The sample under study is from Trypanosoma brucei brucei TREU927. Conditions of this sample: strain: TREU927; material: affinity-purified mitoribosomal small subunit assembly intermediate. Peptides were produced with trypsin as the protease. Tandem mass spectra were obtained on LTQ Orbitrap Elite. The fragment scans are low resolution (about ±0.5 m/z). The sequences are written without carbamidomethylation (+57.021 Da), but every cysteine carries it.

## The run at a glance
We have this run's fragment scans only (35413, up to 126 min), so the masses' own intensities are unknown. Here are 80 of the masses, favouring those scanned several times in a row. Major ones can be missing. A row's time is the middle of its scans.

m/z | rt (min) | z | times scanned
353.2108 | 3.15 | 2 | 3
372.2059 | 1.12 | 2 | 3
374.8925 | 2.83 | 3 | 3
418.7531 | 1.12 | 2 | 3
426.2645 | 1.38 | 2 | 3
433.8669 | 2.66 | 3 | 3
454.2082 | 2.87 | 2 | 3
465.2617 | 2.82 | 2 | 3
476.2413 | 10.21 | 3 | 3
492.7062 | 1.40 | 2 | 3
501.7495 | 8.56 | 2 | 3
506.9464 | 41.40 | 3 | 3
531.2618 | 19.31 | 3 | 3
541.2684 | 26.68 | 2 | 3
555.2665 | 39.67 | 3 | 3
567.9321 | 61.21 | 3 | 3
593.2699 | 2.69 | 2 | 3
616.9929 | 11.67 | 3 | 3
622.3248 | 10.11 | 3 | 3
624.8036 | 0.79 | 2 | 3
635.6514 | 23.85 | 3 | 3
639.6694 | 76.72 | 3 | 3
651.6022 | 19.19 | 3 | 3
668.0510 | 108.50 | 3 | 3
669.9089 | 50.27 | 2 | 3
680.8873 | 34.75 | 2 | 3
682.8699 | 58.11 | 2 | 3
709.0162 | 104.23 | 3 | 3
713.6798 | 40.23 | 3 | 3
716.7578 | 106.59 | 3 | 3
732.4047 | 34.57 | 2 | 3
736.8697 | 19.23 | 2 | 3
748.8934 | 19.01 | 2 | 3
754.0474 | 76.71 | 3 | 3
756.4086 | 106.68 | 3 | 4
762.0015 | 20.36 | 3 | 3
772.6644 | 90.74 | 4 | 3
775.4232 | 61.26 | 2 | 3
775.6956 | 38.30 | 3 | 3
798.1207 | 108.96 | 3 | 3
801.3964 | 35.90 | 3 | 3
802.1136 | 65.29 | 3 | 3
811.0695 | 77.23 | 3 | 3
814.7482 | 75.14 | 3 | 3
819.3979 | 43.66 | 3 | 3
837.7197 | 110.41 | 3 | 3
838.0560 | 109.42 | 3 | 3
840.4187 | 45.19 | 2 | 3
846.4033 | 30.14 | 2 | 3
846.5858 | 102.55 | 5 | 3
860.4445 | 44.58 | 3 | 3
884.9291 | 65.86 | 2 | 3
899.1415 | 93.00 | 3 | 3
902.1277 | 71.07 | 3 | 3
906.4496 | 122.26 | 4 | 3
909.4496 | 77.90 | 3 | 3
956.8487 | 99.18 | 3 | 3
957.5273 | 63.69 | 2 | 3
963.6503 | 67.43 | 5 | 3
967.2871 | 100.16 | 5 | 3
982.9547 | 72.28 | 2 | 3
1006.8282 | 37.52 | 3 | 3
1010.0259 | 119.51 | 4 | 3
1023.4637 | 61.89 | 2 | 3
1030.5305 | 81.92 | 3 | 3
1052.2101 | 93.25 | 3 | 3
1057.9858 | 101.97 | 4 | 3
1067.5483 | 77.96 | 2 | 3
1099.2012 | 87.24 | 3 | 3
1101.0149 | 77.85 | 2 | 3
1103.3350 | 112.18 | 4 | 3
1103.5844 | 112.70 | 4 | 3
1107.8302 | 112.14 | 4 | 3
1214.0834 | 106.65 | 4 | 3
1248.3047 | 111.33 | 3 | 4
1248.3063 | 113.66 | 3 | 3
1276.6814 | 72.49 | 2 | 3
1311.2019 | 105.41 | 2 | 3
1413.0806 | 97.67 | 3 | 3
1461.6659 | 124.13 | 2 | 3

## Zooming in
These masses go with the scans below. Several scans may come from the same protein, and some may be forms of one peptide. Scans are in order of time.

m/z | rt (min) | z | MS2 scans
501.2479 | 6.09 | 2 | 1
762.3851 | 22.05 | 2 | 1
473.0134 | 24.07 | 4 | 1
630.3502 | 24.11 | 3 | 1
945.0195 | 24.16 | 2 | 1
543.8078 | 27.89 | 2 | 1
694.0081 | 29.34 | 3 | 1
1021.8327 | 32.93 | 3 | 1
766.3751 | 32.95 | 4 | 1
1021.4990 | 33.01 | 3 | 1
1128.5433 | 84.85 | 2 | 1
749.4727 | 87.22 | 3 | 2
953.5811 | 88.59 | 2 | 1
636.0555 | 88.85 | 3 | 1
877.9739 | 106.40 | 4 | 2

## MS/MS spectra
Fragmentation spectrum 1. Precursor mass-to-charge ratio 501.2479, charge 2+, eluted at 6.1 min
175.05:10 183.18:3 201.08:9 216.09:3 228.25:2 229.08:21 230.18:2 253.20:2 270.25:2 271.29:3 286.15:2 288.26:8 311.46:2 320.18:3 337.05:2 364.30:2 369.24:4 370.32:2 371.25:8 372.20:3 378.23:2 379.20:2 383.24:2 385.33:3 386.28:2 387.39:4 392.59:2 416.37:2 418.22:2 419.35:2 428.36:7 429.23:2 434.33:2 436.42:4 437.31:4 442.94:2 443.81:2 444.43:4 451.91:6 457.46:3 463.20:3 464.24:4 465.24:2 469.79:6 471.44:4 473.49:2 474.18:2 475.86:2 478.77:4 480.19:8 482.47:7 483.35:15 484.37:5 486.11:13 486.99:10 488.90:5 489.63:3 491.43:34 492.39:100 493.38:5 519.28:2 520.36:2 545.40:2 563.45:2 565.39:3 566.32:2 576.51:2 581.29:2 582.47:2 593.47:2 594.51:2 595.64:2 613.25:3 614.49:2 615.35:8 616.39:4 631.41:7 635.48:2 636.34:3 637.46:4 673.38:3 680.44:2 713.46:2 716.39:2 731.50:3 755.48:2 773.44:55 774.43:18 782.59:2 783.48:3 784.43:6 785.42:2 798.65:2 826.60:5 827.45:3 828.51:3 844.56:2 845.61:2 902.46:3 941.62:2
Peak identities: 175.05 -> y1+, 371.25 -> y3+, 486.11 -> y4+, 615.35 -> y5+, 773.44 -> y7+, 902.46 -> y8+, 229.08 -> b2+, 286.15 -> b3+, 631.41 -> b6+, 755.48 -> y7-H2O+, 369.24 -> b4-H2O+, 613.25 -> b6-H2O+, 201.08 -> a2+, 492.39 -> prec-H2O++, 372.20 -> y3+ iso1, 616.39 -> y5+ iso1, 774.43 -> y7+ iso1
Candidate sequences:
1) VEGTEDPVR | confident, 99%
From: SAM-dependent MTase RsmB/NOP-type domain-containing protein (Tb05.3C6.540, Q582C3)

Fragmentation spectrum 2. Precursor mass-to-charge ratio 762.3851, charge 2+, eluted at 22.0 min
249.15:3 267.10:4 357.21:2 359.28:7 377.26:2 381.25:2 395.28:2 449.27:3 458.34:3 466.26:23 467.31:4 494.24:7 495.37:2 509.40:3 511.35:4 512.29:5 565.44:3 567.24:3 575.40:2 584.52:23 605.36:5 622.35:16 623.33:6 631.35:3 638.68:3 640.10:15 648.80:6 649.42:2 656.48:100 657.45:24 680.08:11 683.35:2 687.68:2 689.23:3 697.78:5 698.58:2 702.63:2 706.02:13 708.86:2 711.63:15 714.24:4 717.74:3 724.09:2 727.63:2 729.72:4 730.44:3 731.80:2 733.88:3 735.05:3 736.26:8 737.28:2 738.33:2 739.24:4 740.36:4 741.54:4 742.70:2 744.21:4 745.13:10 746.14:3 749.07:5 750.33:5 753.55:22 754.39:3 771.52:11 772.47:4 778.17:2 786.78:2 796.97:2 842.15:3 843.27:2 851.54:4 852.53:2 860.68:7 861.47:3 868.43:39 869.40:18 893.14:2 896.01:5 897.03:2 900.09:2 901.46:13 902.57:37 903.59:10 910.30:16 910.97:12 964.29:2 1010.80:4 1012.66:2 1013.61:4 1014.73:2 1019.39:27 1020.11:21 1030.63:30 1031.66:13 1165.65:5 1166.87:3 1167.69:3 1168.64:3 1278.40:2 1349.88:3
Peak identities: 359.28 -> y3+, 458.34 -> y4+, 656.48 -> y6+, 771.52 -> y7+, 902.57 -> y8+, 1030.63 -> y9+, 1167.69 -> y10+, 584.52 -> y10++, 706.02 -> y12++, 357.21 -> b3+, 494.24 -> b4+, 622.35 -> b5+, 868.43 -> b7+, 1165.65 -> b10+, 1012.66 -> y9-H2O+, 1013.61 -> y9-NH3+, 605.36 -> b5-NH3+, 466.26 -> a4+, 640.10 -> b11++ or y11-H2O++, 495.37 -> b4+ iso1, 623.33 -> b5+ iso1, 657.45 -> y6+ iso1, 772.47 -> y7+ iso1, 869.40 -> b7+ iso1, 903.59 -> y8+ iso1, 1014.73 -> y9-NH3+ iso1, 1031.66 -> y9+ iso1
Candidate sequences:
1) INEHQMDPTVLAR | confident, 99%
From: SAM-dependent MTase RsmB/NOP-type domain-containing protein (Tb05.3C6.540, Q582C3)

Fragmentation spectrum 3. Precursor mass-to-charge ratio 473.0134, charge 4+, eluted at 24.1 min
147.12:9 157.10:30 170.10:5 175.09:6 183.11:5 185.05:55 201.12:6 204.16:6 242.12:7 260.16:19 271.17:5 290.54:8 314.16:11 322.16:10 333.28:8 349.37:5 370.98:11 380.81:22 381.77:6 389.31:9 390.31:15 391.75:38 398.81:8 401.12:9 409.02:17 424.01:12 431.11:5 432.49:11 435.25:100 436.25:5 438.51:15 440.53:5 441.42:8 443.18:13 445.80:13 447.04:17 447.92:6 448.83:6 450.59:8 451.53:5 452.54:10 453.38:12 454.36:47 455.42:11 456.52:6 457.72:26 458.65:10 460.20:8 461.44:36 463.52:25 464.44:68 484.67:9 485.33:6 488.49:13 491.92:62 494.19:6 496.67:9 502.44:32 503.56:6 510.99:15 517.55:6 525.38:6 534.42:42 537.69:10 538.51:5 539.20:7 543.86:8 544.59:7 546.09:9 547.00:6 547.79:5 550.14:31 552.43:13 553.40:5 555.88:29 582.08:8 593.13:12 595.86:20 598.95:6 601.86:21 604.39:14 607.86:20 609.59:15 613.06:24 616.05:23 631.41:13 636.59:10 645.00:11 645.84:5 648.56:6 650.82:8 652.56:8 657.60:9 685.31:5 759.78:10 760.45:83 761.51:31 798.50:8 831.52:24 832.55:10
Peak identities: 175.09 -> y1+, 685.31 -> y6+, 391.75 -> y7++, 435.25 -> y8++, 491.92 -> y9++, 555.88 -> y10++, 613.06 -> y11++, 550.14 -> y15+++, 242.12 -> b2+, 552.43 -> b5+, 390.31 -> b7++, 454.36 -> b8++, 510.99 -> b9++, 157.10 -> y1-H2O+, 534.42 -> b5-H2O+, 553.40 -> b5+ iso1
Candidate sequences:
1) KLPVNLNQLSPTNHASR | confident, 99%
From: SAM-dependent MTase RsmB/NOP-type domain-containing protein (Tb05.3C6.540, Q582C3)

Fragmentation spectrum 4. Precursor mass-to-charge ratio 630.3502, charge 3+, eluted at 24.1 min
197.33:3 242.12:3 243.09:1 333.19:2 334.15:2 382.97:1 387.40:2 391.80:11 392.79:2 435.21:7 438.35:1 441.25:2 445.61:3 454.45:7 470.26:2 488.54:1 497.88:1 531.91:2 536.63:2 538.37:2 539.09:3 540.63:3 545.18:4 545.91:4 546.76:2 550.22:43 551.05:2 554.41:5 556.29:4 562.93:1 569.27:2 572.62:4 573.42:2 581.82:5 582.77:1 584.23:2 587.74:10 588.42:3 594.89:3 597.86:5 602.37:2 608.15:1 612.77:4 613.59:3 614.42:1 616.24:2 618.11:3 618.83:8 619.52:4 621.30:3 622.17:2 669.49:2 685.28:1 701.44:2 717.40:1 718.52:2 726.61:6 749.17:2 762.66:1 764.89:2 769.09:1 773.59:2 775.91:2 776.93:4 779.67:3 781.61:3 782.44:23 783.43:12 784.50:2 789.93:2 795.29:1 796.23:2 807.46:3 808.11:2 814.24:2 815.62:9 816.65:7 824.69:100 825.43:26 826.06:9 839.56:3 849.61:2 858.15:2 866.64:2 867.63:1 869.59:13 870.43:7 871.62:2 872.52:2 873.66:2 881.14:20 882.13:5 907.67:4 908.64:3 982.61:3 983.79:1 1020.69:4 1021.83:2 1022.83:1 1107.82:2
The same neutral mass as scan 3, in a different charge state and at about the same time. Shared peaks include scan 3's b2+, b8++, y7++, y8++ and y15+++.
Peak identities: 584.23 -> y5+, 782.44 -> y7+, 391.80 -> y7++, 869.59 -> y8+, 435.21 -> y8++, 982.61 -> y9+, 726.61 -> y13++, 824.69 -> y15++, 550.22 -> y15+++, 881.14 -> y16++, 587.74 -> y16+++, 242.12 -> b2+, 907.67 -> b8+, 454.45 -> b8++, 1020.69 -> b9+, 1107.82 -> b10+, 554.41 -> b10++, 815.62 -> y15-H2O++, 783.43 -> y7+ iso1, 870.43 -> y8+ iso1, 908.64 -> b8+ iso1, 983.79 -> y9+ iso1, 1021.83 -> b9+ iso1
Candidate sequences:
1) KLPVNLNQLSPTNHASR | confident, 99%
From: SAM-dependent MTase RsmB/NOP-type domain-containing protein (Tb05.3C6.540, Q582C3)

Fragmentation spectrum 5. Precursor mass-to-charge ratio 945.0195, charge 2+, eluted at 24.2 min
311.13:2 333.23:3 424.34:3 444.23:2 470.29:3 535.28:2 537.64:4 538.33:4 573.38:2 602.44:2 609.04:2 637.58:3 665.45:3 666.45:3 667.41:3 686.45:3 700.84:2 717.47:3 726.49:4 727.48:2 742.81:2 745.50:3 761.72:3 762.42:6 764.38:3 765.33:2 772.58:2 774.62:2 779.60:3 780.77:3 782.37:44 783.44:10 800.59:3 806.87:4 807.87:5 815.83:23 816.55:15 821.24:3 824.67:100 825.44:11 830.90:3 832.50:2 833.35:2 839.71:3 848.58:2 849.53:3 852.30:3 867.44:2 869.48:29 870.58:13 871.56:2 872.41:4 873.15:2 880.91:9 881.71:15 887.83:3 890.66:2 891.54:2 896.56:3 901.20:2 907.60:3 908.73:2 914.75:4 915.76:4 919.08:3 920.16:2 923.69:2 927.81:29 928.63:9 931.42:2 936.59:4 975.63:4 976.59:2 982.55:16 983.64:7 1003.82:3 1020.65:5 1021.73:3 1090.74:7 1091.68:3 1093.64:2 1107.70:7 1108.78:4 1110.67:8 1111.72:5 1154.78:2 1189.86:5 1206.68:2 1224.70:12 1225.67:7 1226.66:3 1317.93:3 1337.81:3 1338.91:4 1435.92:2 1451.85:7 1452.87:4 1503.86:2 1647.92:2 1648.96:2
Same neutral mass as scan 4, at another charge and at about the same time. Shared peaks include scan 4's b9+, b10+, y7+, y8+, y9+, y13++, y15++ and y16++.
Peak identities: 333.23 -> y3+, 470.29 -> y4+, 782.37 -> y7+, 869.48 -> y8+, 982.55 -> y9+, 1110.67 -> y10+, 1224.70 -> y11+, 1337.81 -> y12+, 1451.85 -> y13+, 726.49 -> y13++, 1647.92 -> y15+, 824.67 -> y15++, 880.91 -> y16++, 665.45 -> b6+, 779.60 -> b7+, 907.60 -> b8+, 1020.65 -> b9+, 1107.70 -> b10+, 764.38 -> y7-H2O+, 1093.64 -> y10-NH3+, 1206.68 -> y11-H2O+, 535.28 -> b5-NH3+, 762.42 -> b7-NH3+, 1090.74 -> b10-NH3+, 637.58 -> a6+, 783.44 -> y7+ iso1, 870.58 -> y8+ iso1, 908.73 -> b8+ iso1, 983.64 -> y9+ iso1, 1021.73 -> b9+ iso1, 1091.68 -> b10-NH3+ iso1, 1108.78 -> b10+ iso1, 1111.72 -> y10+ iso1, 1225.67 -> y11+ iso1, 1452.87 -> y13+ iso1, 1648.96 -> y15+ iso1
Candidate sequences:
1) KLPVNLNQLSPTNHASR | confident, 99%
From: SAM-dependent MTase RsmB/NOP-type domain-containing protein (Tb05.3C6.540, Q582C3)

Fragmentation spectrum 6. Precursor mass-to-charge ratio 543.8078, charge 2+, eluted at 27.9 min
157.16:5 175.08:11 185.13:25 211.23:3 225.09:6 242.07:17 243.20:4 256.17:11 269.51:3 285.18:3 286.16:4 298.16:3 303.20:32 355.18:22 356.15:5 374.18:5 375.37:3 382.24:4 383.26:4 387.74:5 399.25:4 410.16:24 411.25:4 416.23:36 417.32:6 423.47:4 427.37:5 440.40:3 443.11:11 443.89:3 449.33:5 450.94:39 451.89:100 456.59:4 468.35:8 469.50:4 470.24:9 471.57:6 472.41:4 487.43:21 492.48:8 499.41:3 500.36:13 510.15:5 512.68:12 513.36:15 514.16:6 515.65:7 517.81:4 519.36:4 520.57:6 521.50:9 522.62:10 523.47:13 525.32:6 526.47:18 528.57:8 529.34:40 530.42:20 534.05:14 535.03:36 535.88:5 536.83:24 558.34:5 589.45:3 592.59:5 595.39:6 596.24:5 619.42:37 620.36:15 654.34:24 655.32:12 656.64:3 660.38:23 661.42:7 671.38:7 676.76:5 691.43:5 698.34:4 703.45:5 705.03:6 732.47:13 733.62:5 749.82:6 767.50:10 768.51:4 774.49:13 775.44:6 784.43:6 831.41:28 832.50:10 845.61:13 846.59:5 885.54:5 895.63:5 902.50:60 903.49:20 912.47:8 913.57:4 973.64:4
Peak identities: 175.08 -> y1+, 303.20 -> y2+, 416.23 -> y3+, 529.34 -> y4+, 660.38 -> y5+, 774.49 -> y6+, 831.41 -> y7+, 902.50 -> y8+, 451.89 -> y8++, 487.43 -> y9++, 185.13 -> b2+, 256.17 -> b3+, 427.37 -> b5+, 558.34 -> b6+, 671.38 -> b7+, 784.43 -> b8+, 912.47 -> b9+, 286.16 -> y2-NH3+, 410.16 -> b5-NH3+, 654.34 -> b7-NH3+, 767.50 -> b8-NH3+, 535.03 -> prec-H2O++, 411.25 -> b5-NH3+ iso1, 417.32 -> y3+ iso1, 655.32 -> b7-NH3+ iso1, 661.42 -> y5+ iso1, 768.51 -> b8-NH3+ iso1, 775.44 -> y6+ iso1, 832.50 -> y7+ iso1, 903.49 -> y8+ iso1, 913.57 -> b9+ iso1
Candidate sequences:
1) LAAGNMLLQR | confident, 99%
From: SAM-dependent MTase RsmB/NOP-type domain-containing protein (Tb05.3C6.540, Q582C3)

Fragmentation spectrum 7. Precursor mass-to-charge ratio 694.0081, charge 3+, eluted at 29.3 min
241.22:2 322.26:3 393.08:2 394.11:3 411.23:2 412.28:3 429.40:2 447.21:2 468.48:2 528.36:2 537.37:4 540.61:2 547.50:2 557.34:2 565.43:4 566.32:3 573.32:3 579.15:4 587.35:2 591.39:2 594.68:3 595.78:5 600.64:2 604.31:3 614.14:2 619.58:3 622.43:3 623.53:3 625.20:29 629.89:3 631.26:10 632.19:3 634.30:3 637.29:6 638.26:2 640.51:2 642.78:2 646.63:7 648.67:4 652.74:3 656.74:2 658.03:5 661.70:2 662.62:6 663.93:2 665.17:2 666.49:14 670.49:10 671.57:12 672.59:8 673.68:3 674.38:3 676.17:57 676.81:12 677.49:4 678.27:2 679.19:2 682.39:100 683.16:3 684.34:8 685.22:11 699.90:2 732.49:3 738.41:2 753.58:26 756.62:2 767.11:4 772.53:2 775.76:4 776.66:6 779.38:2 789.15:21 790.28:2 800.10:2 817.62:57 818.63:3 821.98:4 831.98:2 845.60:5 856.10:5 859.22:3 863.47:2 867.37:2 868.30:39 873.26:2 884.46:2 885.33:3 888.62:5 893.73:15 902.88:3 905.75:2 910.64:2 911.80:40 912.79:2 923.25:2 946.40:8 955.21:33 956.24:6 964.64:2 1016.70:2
Peak identities: 537.37 -> y5+, 888.62 -> y8+, 753.58 -> y14++, 789.15 -> y15++, 817.62 -> y16++, 868.30 -> y17++, 911.80 -> y18++, 955.21 -> y19++, 631.26 -> y19-H2O+++, 670.49 -> b8-H2O+
Candidate sequences:
1) GNSSTGALTCGSVLHTYGVAK | confident, 99%
From: SAM-dependent MTase RsmB/NOP-type domain-containing protein (Tb05.3C6.540, Q582C3)

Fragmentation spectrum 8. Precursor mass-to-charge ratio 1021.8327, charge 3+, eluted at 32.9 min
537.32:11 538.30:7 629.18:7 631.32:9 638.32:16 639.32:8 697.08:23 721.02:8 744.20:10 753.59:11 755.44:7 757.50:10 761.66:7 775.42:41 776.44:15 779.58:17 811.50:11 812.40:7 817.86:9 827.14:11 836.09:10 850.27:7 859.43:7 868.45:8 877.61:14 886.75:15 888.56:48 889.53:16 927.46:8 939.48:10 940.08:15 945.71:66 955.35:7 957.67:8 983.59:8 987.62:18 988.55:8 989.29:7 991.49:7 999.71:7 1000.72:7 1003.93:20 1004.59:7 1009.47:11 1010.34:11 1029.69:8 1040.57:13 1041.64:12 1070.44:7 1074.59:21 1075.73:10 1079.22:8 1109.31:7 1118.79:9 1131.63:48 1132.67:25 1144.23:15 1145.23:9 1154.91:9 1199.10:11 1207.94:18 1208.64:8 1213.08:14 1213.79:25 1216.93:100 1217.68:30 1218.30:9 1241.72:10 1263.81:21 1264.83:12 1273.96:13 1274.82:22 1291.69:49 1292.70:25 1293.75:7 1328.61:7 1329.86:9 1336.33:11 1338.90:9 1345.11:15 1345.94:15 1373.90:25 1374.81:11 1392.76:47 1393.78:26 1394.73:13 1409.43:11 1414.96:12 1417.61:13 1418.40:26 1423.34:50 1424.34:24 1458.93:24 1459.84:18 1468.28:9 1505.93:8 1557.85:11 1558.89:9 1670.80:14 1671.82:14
Peak identities: 537.32 -> y5+, 638.32 -> y6+, 775.42 -> y7+, 888.56 -> y8+, 987.62 -> y9+, 1074.59 -> y10+, 1131.63 -> y11+, 1291.69 -> y12+, 1392.76 -> y13+, 697.08 -> y13++, 1505.93 -> y14+, 753.59 -> y14++, 1118.79 -> y22++, 1216.93 -> y24++, 1338.90 -> y26++, 945.71 -> y28+++, 631.32 -> b6+, 983.59 -> b9+, 1241.72 -> b12+, 1328.61 -> b13+, 1557.85 -> b16+, 779.58 -> b16++, 1670.80 -> b17+, 836.09 -> b17++, 886.75 -> b18++, 1213.08 -> b24++, 1263.81 -> b25++, 1345.11 -> b26++, 1373.90 -> b27++, 1423.34 -> b28++, 1458.93 -> b29++, 877.61 -> b18-H2O++, 957.67 -> b19-H2O++, 1029.69 -> b21-H2O++, 1079.22 -> b22-H2O++, 1336.33 -> b26-H2O++, 1040.57 -> b10+ or y21++, 639.32 -> y6+ iso1, 776.44 -> y7+ iso1, 889.53 -> y8+ iso1, 988.55 -> y9+ iso1, 1075.73 -> y10+ iso1, 1132.67 -> y11+ iso1, 1292.70 -> y12+ iso1, 1393.78 -> y13+ iso1, 1558.89 -> b16+ iso1, 1671.82 -> b17+ iso1
Candidate sequences:
1) VEGTEDPVRGNSSTGALTCGSVLHTYGVAK selected as M+1 | confident, 99%
From: SAM-dependent MTase RsmB/NOP-type domain-containing protein (Tb05.3C6.540, Q582C3)

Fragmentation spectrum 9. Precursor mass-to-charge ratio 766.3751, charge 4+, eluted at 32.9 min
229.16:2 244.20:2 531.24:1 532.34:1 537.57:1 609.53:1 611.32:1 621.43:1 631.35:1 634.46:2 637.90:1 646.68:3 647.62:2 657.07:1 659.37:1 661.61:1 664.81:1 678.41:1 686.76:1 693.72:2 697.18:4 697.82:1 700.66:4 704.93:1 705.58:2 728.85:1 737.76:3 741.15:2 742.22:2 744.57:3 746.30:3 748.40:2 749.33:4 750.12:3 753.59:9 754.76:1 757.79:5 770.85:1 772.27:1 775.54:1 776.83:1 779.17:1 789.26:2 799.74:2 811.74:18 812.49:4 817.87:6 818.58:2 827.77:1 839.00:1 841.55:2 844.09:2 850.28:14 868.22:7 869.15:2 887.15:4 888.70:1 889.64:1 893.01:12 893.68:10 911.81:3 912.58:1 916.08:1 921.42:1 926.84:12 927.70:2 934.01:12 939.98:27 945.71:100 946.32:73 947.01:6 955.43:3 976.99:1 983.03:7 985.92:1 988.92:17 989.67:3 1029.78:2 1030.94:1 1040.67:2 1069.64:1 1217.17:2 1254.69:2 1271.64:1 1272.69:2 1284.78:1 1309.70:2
Peak identities: 753.59 -> y14++, 868.22 -> y17++, 746.30 -> y22+++, 811.74 -> y24+++, 893.01 -> y26+++, 926.84 -> y27+++, 945.71 -> y28+++, 988.92 -> y29+++, 229.16 -> b2+, 946.32 -> y19-H2O++ or y19-NH3++
Candidate sequences:
1) VEGTEDPVRGNSSTGALTCGSVLHTYGVAK | confident, 99%
From: SAM-dependent MTase RsmB/NOP-type domain-containing protein (Tb05.3C6.540, Q582C3)

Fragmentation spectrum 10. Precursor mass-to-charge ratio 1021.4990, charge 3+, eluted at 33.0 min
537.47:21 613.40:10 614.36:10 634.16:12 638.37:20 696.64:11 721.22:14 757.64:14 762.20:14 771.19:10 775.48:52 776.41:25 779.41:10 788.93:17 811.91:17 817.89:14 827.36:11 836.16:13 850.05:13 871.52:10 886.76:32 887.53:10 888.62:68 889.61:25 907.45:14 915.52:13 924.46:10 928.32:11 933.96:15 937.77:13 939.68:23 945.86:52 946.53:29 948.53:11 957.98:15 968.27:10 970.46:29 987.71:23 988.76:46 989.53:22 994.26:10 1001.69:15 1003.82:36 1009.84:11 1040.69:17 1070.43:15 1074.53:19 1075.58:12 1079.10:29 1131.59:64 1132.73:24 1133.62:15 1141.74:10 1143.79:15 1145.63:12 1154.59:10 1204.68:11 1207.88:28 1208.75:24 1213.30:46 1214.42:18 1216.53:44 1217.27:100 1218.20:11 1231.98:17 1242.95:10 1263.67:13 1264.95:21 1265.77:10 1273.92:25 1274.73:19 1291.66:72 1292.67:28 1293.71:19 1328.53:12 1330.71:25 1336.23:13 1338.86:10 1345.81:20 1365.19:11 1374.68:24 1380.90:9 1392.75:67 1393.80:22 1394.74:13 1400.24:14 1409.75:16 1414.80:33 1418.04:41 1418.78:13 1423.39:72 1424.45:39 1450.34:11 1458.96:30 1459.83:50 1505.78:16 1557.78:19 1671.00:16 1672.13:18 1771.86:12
Relative to scan 7, the neutral mass is about 982.47 Da heavier. Recurring here: scan 7's y5+, y8+ and y15++.
Peak identities: 537.47 -> y5+, 638.37 -> y6+, 775.48 -> y7+, 888.62 -> y8+, 987.71 -> y9+, 1074.53 -> y10+, 1131.59 -> y11+, 1291.66 -> y12+, 1392.75 -> y13+, 1505.78 -> y14+, 788.93 -> y15++, 1216.53 -> y24++, 1338.86 -> y26++, 1418.04 -> y28++, 945.86 -> y28+++, 988.76 -> y29+++, 827.36 -> b8+, 1154.59 -> b11+, 1557.78 -> b16+, 836.16 -> b17++, 1771.86 -> b18+, 886.76 -> b18++, 1213.30 -> b24++, 1263.67 -> b25++, 1423.39 -> b28++, 1458.96 -> b29++, 871.52 -> y8-NH3+, 1374.68 -> y13-H2O+, 779.41 -> b16++ or y23+++, 1040.69 -> y21++ or b10+, 776.41 -> y7+ iso1, 889.61 -> y8+ iso1, 1075.58 -> y10+ iso1, 1132.73 -> y11+ iso1, 1292.67 -> y12+ iso1, 1393.80 -> y13+ iso1
Candidate sequences:
1) VEGTEDPVRGNSSTGALTCGSVLHTYGVAK | confident, 99%
From: SAM-dependent MTase RsmB/NOP-type domain-containing protein (Tb05.3C6.540, Q582C3)

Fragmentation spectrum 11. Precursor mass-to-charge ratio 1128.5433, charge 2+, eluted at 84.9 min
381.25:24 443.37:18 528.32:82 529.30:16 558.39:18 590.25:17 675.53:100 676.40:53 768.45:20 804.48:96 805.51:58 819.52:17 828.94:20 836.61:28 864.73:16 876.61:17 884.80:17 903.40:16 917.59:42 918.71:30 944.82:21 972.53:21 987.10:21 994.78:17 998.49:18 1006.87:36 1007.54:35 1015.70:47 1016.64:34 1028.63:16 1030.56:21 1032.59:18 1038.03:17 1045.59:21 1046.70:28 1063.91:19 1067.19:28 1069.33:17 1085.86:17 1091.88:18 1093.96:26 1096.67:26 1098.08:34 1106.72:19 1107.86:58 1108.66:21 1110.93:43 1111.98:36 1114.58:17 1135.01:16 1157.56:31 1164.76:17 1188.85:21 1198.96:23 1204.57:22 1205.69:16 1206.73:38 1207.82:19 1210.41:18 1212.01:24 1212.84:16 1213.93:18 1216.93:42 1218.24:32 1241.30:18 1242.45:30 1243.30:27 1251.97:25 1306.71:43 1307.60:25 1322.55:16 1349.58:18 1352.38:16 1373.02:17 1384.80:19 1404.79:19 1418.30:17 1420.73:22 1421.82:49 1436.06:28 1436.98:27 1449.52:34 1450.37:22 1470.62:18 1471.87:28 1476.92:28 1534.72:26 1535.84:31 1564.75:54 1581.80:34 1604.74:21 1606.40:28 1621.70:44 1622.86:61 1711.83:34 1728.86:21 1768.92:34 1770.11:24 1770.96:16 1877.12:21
Peak identities: 381.25 -> y3+, 528.32 -> y4+, 675.53 -> y5+, 804.48 -> y6+, 917.59 -> y7+, 1045.59 -> y8+, 1205.69 -> y9+, 1306.71 -> y10+, 1420.73 -> y11+, 1534.72 -> y12+, 1621.70 -> y13+, 1768.92 -> y14+, 987.10 -> y16++, 1015.70 -> y17++, 836.61 -> b8+, 1581.80 -> b14+, 1728.86 -> b15+, 1028.63 -> y8-NH3+, 1604.74 -> y13-NH3+, 819.52 -> b8-NH3+, 1564.75 -> b14-NH3+, 1711.83 -> b15-NH3+, 529.30 -> y4+ iso1, 676.40 -> y5+ iso1, 805.51 -> y6+ iso1, 918.71 -> y7+ iso1, 1307.60 -> y10+ iso1, 1535.84 -> y12+ iso1, 1770.11 -> y14+ iso1
Candidate sequences:
1) LLGGFFSNNTCQLEFFFSK | confident, 99%
From: SAM-dependent MTase RsmB/NOP-type domain-containing protein (Tb05.3C6.540, Q582C3)

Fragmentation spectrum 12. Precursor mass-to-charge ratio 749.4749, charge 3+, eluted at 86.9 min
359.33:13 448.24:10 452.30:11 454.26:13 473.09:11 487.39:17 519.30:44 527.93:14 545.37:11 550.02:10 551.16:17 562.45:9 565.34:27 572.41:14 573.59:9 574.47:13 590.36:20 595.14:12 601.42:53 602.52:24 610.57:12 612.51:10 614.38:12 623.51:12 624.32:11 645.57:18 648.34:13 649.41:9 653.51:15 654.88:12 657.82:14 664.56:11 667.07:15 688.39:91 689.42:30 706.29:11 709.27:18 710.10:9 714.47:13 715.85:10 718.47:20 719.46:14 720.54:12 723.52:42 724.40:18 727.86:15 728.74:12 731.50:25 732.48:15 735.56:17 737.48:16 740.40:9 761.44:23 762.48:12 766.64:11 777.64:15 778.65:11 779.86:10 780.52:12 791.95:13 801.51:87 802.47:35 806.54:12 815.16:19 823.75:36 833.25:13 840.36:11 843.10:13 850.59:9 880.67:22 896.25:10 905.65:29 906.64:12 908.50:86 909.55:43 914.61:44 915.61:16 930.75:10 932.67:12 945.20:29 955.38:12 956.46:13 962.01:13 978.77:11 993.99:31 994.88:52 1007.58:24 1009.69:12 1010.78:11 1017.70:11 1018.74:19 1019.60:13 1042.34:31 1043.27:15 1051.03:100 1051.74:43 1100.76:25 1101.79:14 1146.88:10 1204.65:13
Peak identities: 359.33 -> y3+, 487.39 -> y4+, 601.42 -> y5+, 688.39 -> y6+, 801.51 -> y7+, 914.61 -> y8+, 1100.76 -> y9+, 551.16 -> y9++, 735.56 -> y12++, 1017.70 -> y17++, 664.56 -> b6+, 777.64 -> b7+, 905.65 -> b8+, 1018.74 -> b9+, 1146.88 -> b10+, 667.07 -> b11++, 723.52 -> b12++, 823.75 -> b14++, 880.67 -> b15++, 993.99 -> b17++, 1051.03 -> b18++, 602.52 -> y5+ iso1, 689.42 -> y6+ iso1, 802.47 -> y7+ iso1, 906.64 -> b8+ iso1, 915.61 -> y8+ iso1, 1019.60 -> b9+ iso1, 1101.79 -> y9+ iso1
Candidate sequences:
1) VLKLPLLQLQWLLSNQVLK | probable, 90%
From: SAM-dependent MTase RsmB/NOP-type domain-containing protein (Tb05.3C6.540, Q582C3)

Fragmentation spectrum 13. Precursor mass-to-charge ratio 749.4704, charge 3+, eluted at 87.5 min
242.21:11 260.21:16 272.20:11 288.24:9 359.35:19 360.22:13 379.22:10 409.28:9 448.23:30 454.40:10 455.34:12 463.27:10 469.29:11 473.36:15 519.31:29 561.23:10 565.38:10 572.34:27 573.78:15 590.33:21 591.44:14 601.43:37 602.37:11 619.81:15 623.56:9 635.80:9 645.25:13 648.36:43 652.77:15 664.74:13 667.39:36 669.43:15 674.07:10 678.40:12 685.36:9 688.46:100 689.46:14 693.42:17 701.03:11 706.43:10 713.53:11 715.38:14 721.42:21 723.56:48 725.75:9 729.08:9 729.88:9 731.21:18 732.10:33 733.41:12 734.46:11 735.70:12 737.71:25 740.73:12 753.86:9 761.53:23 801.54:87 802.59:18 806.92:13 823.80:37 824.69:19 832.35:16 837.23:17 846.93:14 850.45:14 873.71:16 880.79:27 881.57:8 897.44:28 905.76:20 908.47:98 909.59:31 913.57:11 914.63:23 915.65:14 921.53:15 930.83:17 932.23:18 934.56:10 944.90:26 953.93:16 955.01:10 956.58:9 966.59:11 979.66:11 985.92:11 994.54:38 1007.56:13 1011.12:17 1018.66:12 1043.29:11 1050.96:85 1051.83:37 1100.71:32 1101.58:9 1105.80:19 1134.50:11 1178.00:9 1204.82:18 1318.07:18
The same precursor as scan 12. The peaks in common include scan 12's b18++, y3+, y5+, y6+, y7+, y8+, y9+ and y12++.
Peak identities: 260.21 -> y2+, 359.35 -> y3+, 601.43 -> y5+, 688.46 -> y6+, 801.54 -> y7+, 914.63 -> y8+, 1100.71 -> y9+, 735.70 -> y12++, 953.93 -> y16++, 454.40 -> b4+, 905.76 -> b8+, 1018.66 -> b9+, 667.39 -> b11++, 723.56 -> b12++, 823.80 -> b14++, 880.79 -> b15++, 994.54 -> b17++, 1050.96 -> b18++, 242.21 -> y2-H2O+, 944.90 -> b16++ or y16-H2O++, 602.37 -> y5+ iso1, 689.46 -> y6+ iso1, 802.59 -> y7+ iso1, 915.65 -> y8+ iso1, 1101.58 -> y9+ iso1
Candidate sequences:
1) VLKLPLLQLQWLLSNQVLK | confident, 99%
From: SAM-dependent MTase RsmB/NOP-type domain-containing protein (Tb05.3C6.540, Q582C3)

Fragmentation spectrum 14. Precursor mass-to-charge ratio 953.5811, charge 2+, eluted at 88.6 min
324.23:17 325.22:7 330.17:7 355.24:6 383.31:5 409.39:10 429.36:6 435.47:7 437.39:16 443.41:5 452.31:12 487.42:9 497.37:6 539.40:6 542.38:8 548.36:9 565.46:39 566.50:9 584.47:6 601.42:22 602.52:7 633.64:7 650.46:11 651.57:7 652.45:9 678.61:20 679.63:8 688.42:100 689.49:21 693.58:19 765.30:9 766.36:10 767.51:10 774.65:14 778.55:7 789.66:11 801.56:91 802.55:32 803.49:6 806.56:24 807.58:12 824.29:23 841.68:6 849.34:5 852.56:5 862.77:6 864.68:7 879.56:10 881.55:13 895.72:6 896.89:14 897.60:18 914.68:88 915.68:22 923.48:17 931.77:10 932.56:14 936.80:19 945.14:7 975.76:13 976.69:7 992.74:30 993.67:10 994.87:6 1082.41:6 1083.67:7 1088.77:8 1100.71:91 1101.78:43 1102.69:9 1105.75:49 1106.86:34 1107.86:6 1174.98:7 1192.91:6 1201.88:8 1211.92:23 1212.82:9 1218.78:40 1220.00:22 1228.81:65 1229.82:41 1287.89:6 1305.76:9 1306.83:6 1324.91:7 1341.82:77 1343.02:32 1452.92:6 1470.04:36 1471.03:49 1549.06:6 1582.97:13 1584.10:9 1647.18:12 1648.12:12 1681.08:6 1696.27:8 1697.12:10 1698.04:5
Against scan 13, this peptide measures about 340.24 Da lighter. The peaks in common include that scan's y5+, y6+, y7+, y8+ and y9+. Shifted by that mass: scan 13's b8+ to 565.46 (b5+ here), b9+ to 678.61 (b6+ here).
Peak identities: 487.42 -> y4+, 601.42 -> y5+, 688.42 -> y6+, 801.56 -> y7+, 914.68 -> y8+, 1100.71 -> y9+, 1228.81 -> y10+, 1341.82 -> y11+, 1470.04 -> y12+, 1582.97 -> y13+, 324.23 -> b3+, 437.39 -> b4+, 565.46 -> b5+, 678.61 -> b6+, 806.56 -> b7+, 992.74 -> b8+, 1105.75 -> b9+, 1218.78 -> b10+, 1305.76 -> b11+, 1647.18 -> b14+, 584.47 -> y5-NH3+, 1083.67 -> y9-NH3+, 1324.91 -> y11-NH3+, 1452.92 -> y12-NH3+, 548.36 -> b5-NH3+, 789.66 -> b7-NH3+, 1088.77 -> b9-NH3+, 1201.88 -> b10-NH3+, 1287.89 -> b11-H2O+, 409.39 -> a4+, 650.46 -> a6+, 778.55 -> a7+, 566.50 -> b5+ iso1, 602.52 -> y5+ iso1, 679.63 -> b6+ iso1, 689.49 -> y6+ iso1, 802.55 -> y7+ iso1, 807.58 -> b7+ iso1, 915.68 -> y8+ iso1, 993.67 -> b8+ iso1, 1101.78 -> y9+ iso1, 1106.86 -> b9+ iso1, 1229.82 -> y10+ iso1, 1306.83 -> b11+ iso1, 1343.02 -> y11+ iso1, 1584.10 -> y13+ iso1, 1648.12 -> b14+ iso1
Candidate sequences:
1) LPLLQLQWLLSNQVLK | confident, 99%
From: SAM-dependent MTase RsmB/NOP-type domain-containing protein (Tb05.3C6.540, Q582C3)

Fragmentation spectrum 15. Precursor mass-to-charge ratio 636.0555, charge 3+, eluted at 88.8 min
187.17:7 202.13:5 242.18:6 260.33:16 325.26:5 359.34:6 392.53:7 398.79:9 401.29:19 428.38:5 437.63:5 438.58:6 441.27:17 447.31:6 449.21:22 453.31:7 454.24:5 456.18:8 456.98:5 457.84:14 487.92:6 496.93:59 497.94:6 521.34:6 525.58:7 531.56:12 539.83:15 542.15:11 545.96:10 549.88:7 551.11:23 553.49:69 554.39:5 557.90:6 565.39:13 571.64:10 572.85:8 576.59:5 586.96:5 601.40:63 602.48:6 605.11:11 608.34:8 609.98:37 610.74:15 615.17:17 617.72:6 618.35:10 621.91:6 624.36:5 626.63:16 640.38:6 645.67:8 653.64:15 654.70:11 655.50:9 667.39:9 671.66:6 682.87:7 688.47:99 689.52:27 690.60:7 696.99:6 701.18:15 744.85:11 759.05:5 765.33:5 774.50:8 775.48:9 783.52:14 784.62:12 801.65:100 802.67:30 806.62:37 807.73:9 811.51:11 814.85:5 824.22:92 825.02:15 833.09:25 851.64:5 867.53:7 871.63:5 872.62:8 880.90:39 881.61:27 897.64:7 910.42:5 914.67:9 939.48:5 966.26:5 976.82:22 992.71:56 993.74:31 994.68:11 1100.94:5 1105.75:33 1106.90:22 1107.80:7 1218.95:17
The same neutral mass as scan 14, in a different charge state and at about the same time. The peaks in common include that scan's b7+, b8+, b9+, b10+, y5+, y6+, y7+ and y8+.
Peak identities: 260.33 -> y2+, 359.34 -> y3+, 601.40 -> y5+, 688.47 -> y6+, 801.65 -> y7+, 401.29 -> y7++, 914.67 -> y8+, 457.84 -> y8++, 551.11 -> y9++, 615.17 -> y10++, 671.66 -> y11++, 565.39 -> b5+, 806.62 -> b7+, 992.71 -> b8+, 496.93 -> b8++, 1105.75 -> b9+, 553.49 -> b9++, 1218.95 -> b10+, 609.98 -> b10++, 653.64 -> b11++, 774.50 -> b13++, 824.22 -> b14++, 880.90 -> b15++, 487.92 -> b8-H2O++, 871.63 -> b15-H2O++, 602.48 -> y5+ iso1, 689.52 -> y6+ iso1, 802.67 -> y7+ iso1, 807.73 -> b7+ iso1, 993.74 -> b8+ iso1, 1106.90 -> b9+ iso1
Candidate sequences:
1) LPLLQLQWLLSNQVLK | confident, 99%
From: SAM-dependent MTase RsmB/NOP-type domain-containing protein (Tb05.3C6.540, Q582C3)

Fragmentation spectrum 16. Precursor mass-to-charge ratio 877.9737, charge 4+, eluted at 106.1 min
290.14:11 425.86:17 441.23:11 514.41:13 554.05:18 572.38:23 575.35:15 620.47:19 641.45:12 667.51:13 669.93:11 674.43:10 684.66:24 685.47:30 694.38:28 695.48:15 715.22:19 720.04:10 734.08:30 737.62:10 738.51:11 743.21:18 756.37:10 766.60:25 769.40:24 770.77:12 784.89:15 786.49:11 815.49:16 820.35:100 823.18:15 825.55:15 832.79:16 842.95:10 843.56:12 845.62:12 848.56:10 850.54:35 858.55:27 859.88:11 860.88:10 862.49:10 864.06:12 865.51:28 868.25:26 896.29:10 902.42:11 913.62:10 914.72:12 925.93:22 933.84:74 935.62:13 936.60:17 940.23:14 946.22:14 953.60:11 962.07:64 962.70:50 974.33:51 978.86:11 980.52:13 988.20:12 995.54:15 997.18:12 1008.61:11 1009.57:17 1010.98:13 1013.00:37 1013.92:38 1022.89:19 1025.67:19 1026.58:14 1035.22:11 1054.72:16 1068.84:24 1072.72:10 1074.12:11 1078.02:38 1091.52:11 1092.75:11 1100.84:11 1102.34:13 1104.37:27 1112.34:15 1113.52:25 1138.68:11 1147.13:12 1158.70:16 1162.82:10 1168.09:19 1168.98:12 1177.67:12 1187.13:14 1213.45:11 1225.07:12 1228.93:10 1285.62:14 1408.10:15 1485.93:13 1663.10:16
Peak identities: 694.38 -> y6+, 850.54 -> y7+, 684.66 -> y12++, 820.35 -> y15++, 933.84 -> y17++, 962.07 -> y18++, 572.38 -> b5+, 685.47 -> b6+, 843.56 -> b8+, 1285.62 -> b12+, 1485.93 -> b14+, 667.51 -> b6-H2O+, 825.55 -> b8-H2O+, 1025.67 -> b10-H2O+, 1138.68 -> b11-H2O+, 1013.00 -> y19++ or b20-H2O++, 695.48 -> y6+ iso1, 1026.58 -> b10-H2O+ iso1
Candidate sequences:
1) SELLELGTTVIEAETGNLTAVGAYLLRPYATSR | probable, 90%
From: SAM-dependent MTase RsmB/NOP-type domain-containing protein (Tb05.3C6.540, Q582C3)

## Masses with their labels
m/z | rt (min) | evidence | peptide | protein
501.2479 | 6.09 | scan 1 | VEGTEDPVR | Tb05.3C6.540
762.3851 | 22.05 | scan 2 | INEHQMDPTVLAR | Tb05.3C6.540
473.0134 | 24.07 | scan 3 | KLPVNLNQLSPTNHASR | Tb05.3C6.540
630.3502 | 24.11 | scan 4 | KLPVNLNQLSPTNHASR | Tb05.3C6.540
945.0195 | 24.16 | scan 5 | KLPVNLNQLSPTNHASR | Tb05.3C6.540
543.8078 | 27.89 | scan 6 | LAAGNMLLQR | Tb05.3C6.540
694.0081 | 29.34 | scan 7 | GNSSTGALTCGSVLHTYGVAK | Tb05.3C6.540
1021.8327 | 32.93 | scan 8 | VEGTEDPVRGNSSTGALTCGSVLHTYGVAK selected as M+1 | Tb05.3C6.540
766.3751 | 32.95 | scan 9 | VEGTEDPVRGNSSTGALTCGSVLHTYGVAK | Tb05.3C6.540
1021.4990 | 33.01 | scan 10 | VEGTEDPVRGNSSTGALTCGSVLHTYGVAK | Tb05.3C6.540
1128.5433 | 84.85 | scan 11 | LLGGFFSNNTCQLEFFFSK | Tb05.3C6.540
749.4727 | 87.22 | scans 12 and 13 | VLKLPLLQLQWLLSNQVLK | Tb05.3C6.540
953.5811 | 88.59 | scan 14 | LPLLQLQWLLSNQVLK | Tb05.3C6.540
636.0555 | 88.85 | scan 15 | LPLLQLQWLLSNQVLK | Tb05.3C6.540
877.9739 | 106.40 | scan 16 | SELLELGTTVIEAETGNLTAVGAYLLRPYATSR | Tb05.3C6.540

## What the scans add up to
- Scans 1, 2, 3, 4, 5, 6, 7, 8, 9, 10, 11, 12, 13, 14, 15 and 16: 10 peptides of SAM-dependent MTase RsmB/NOP-type domain-containing protein (Tb05.3C6.540, Q582C3). These scans cover residues 569-585, 591-649 and 684-748 of its 935 residues.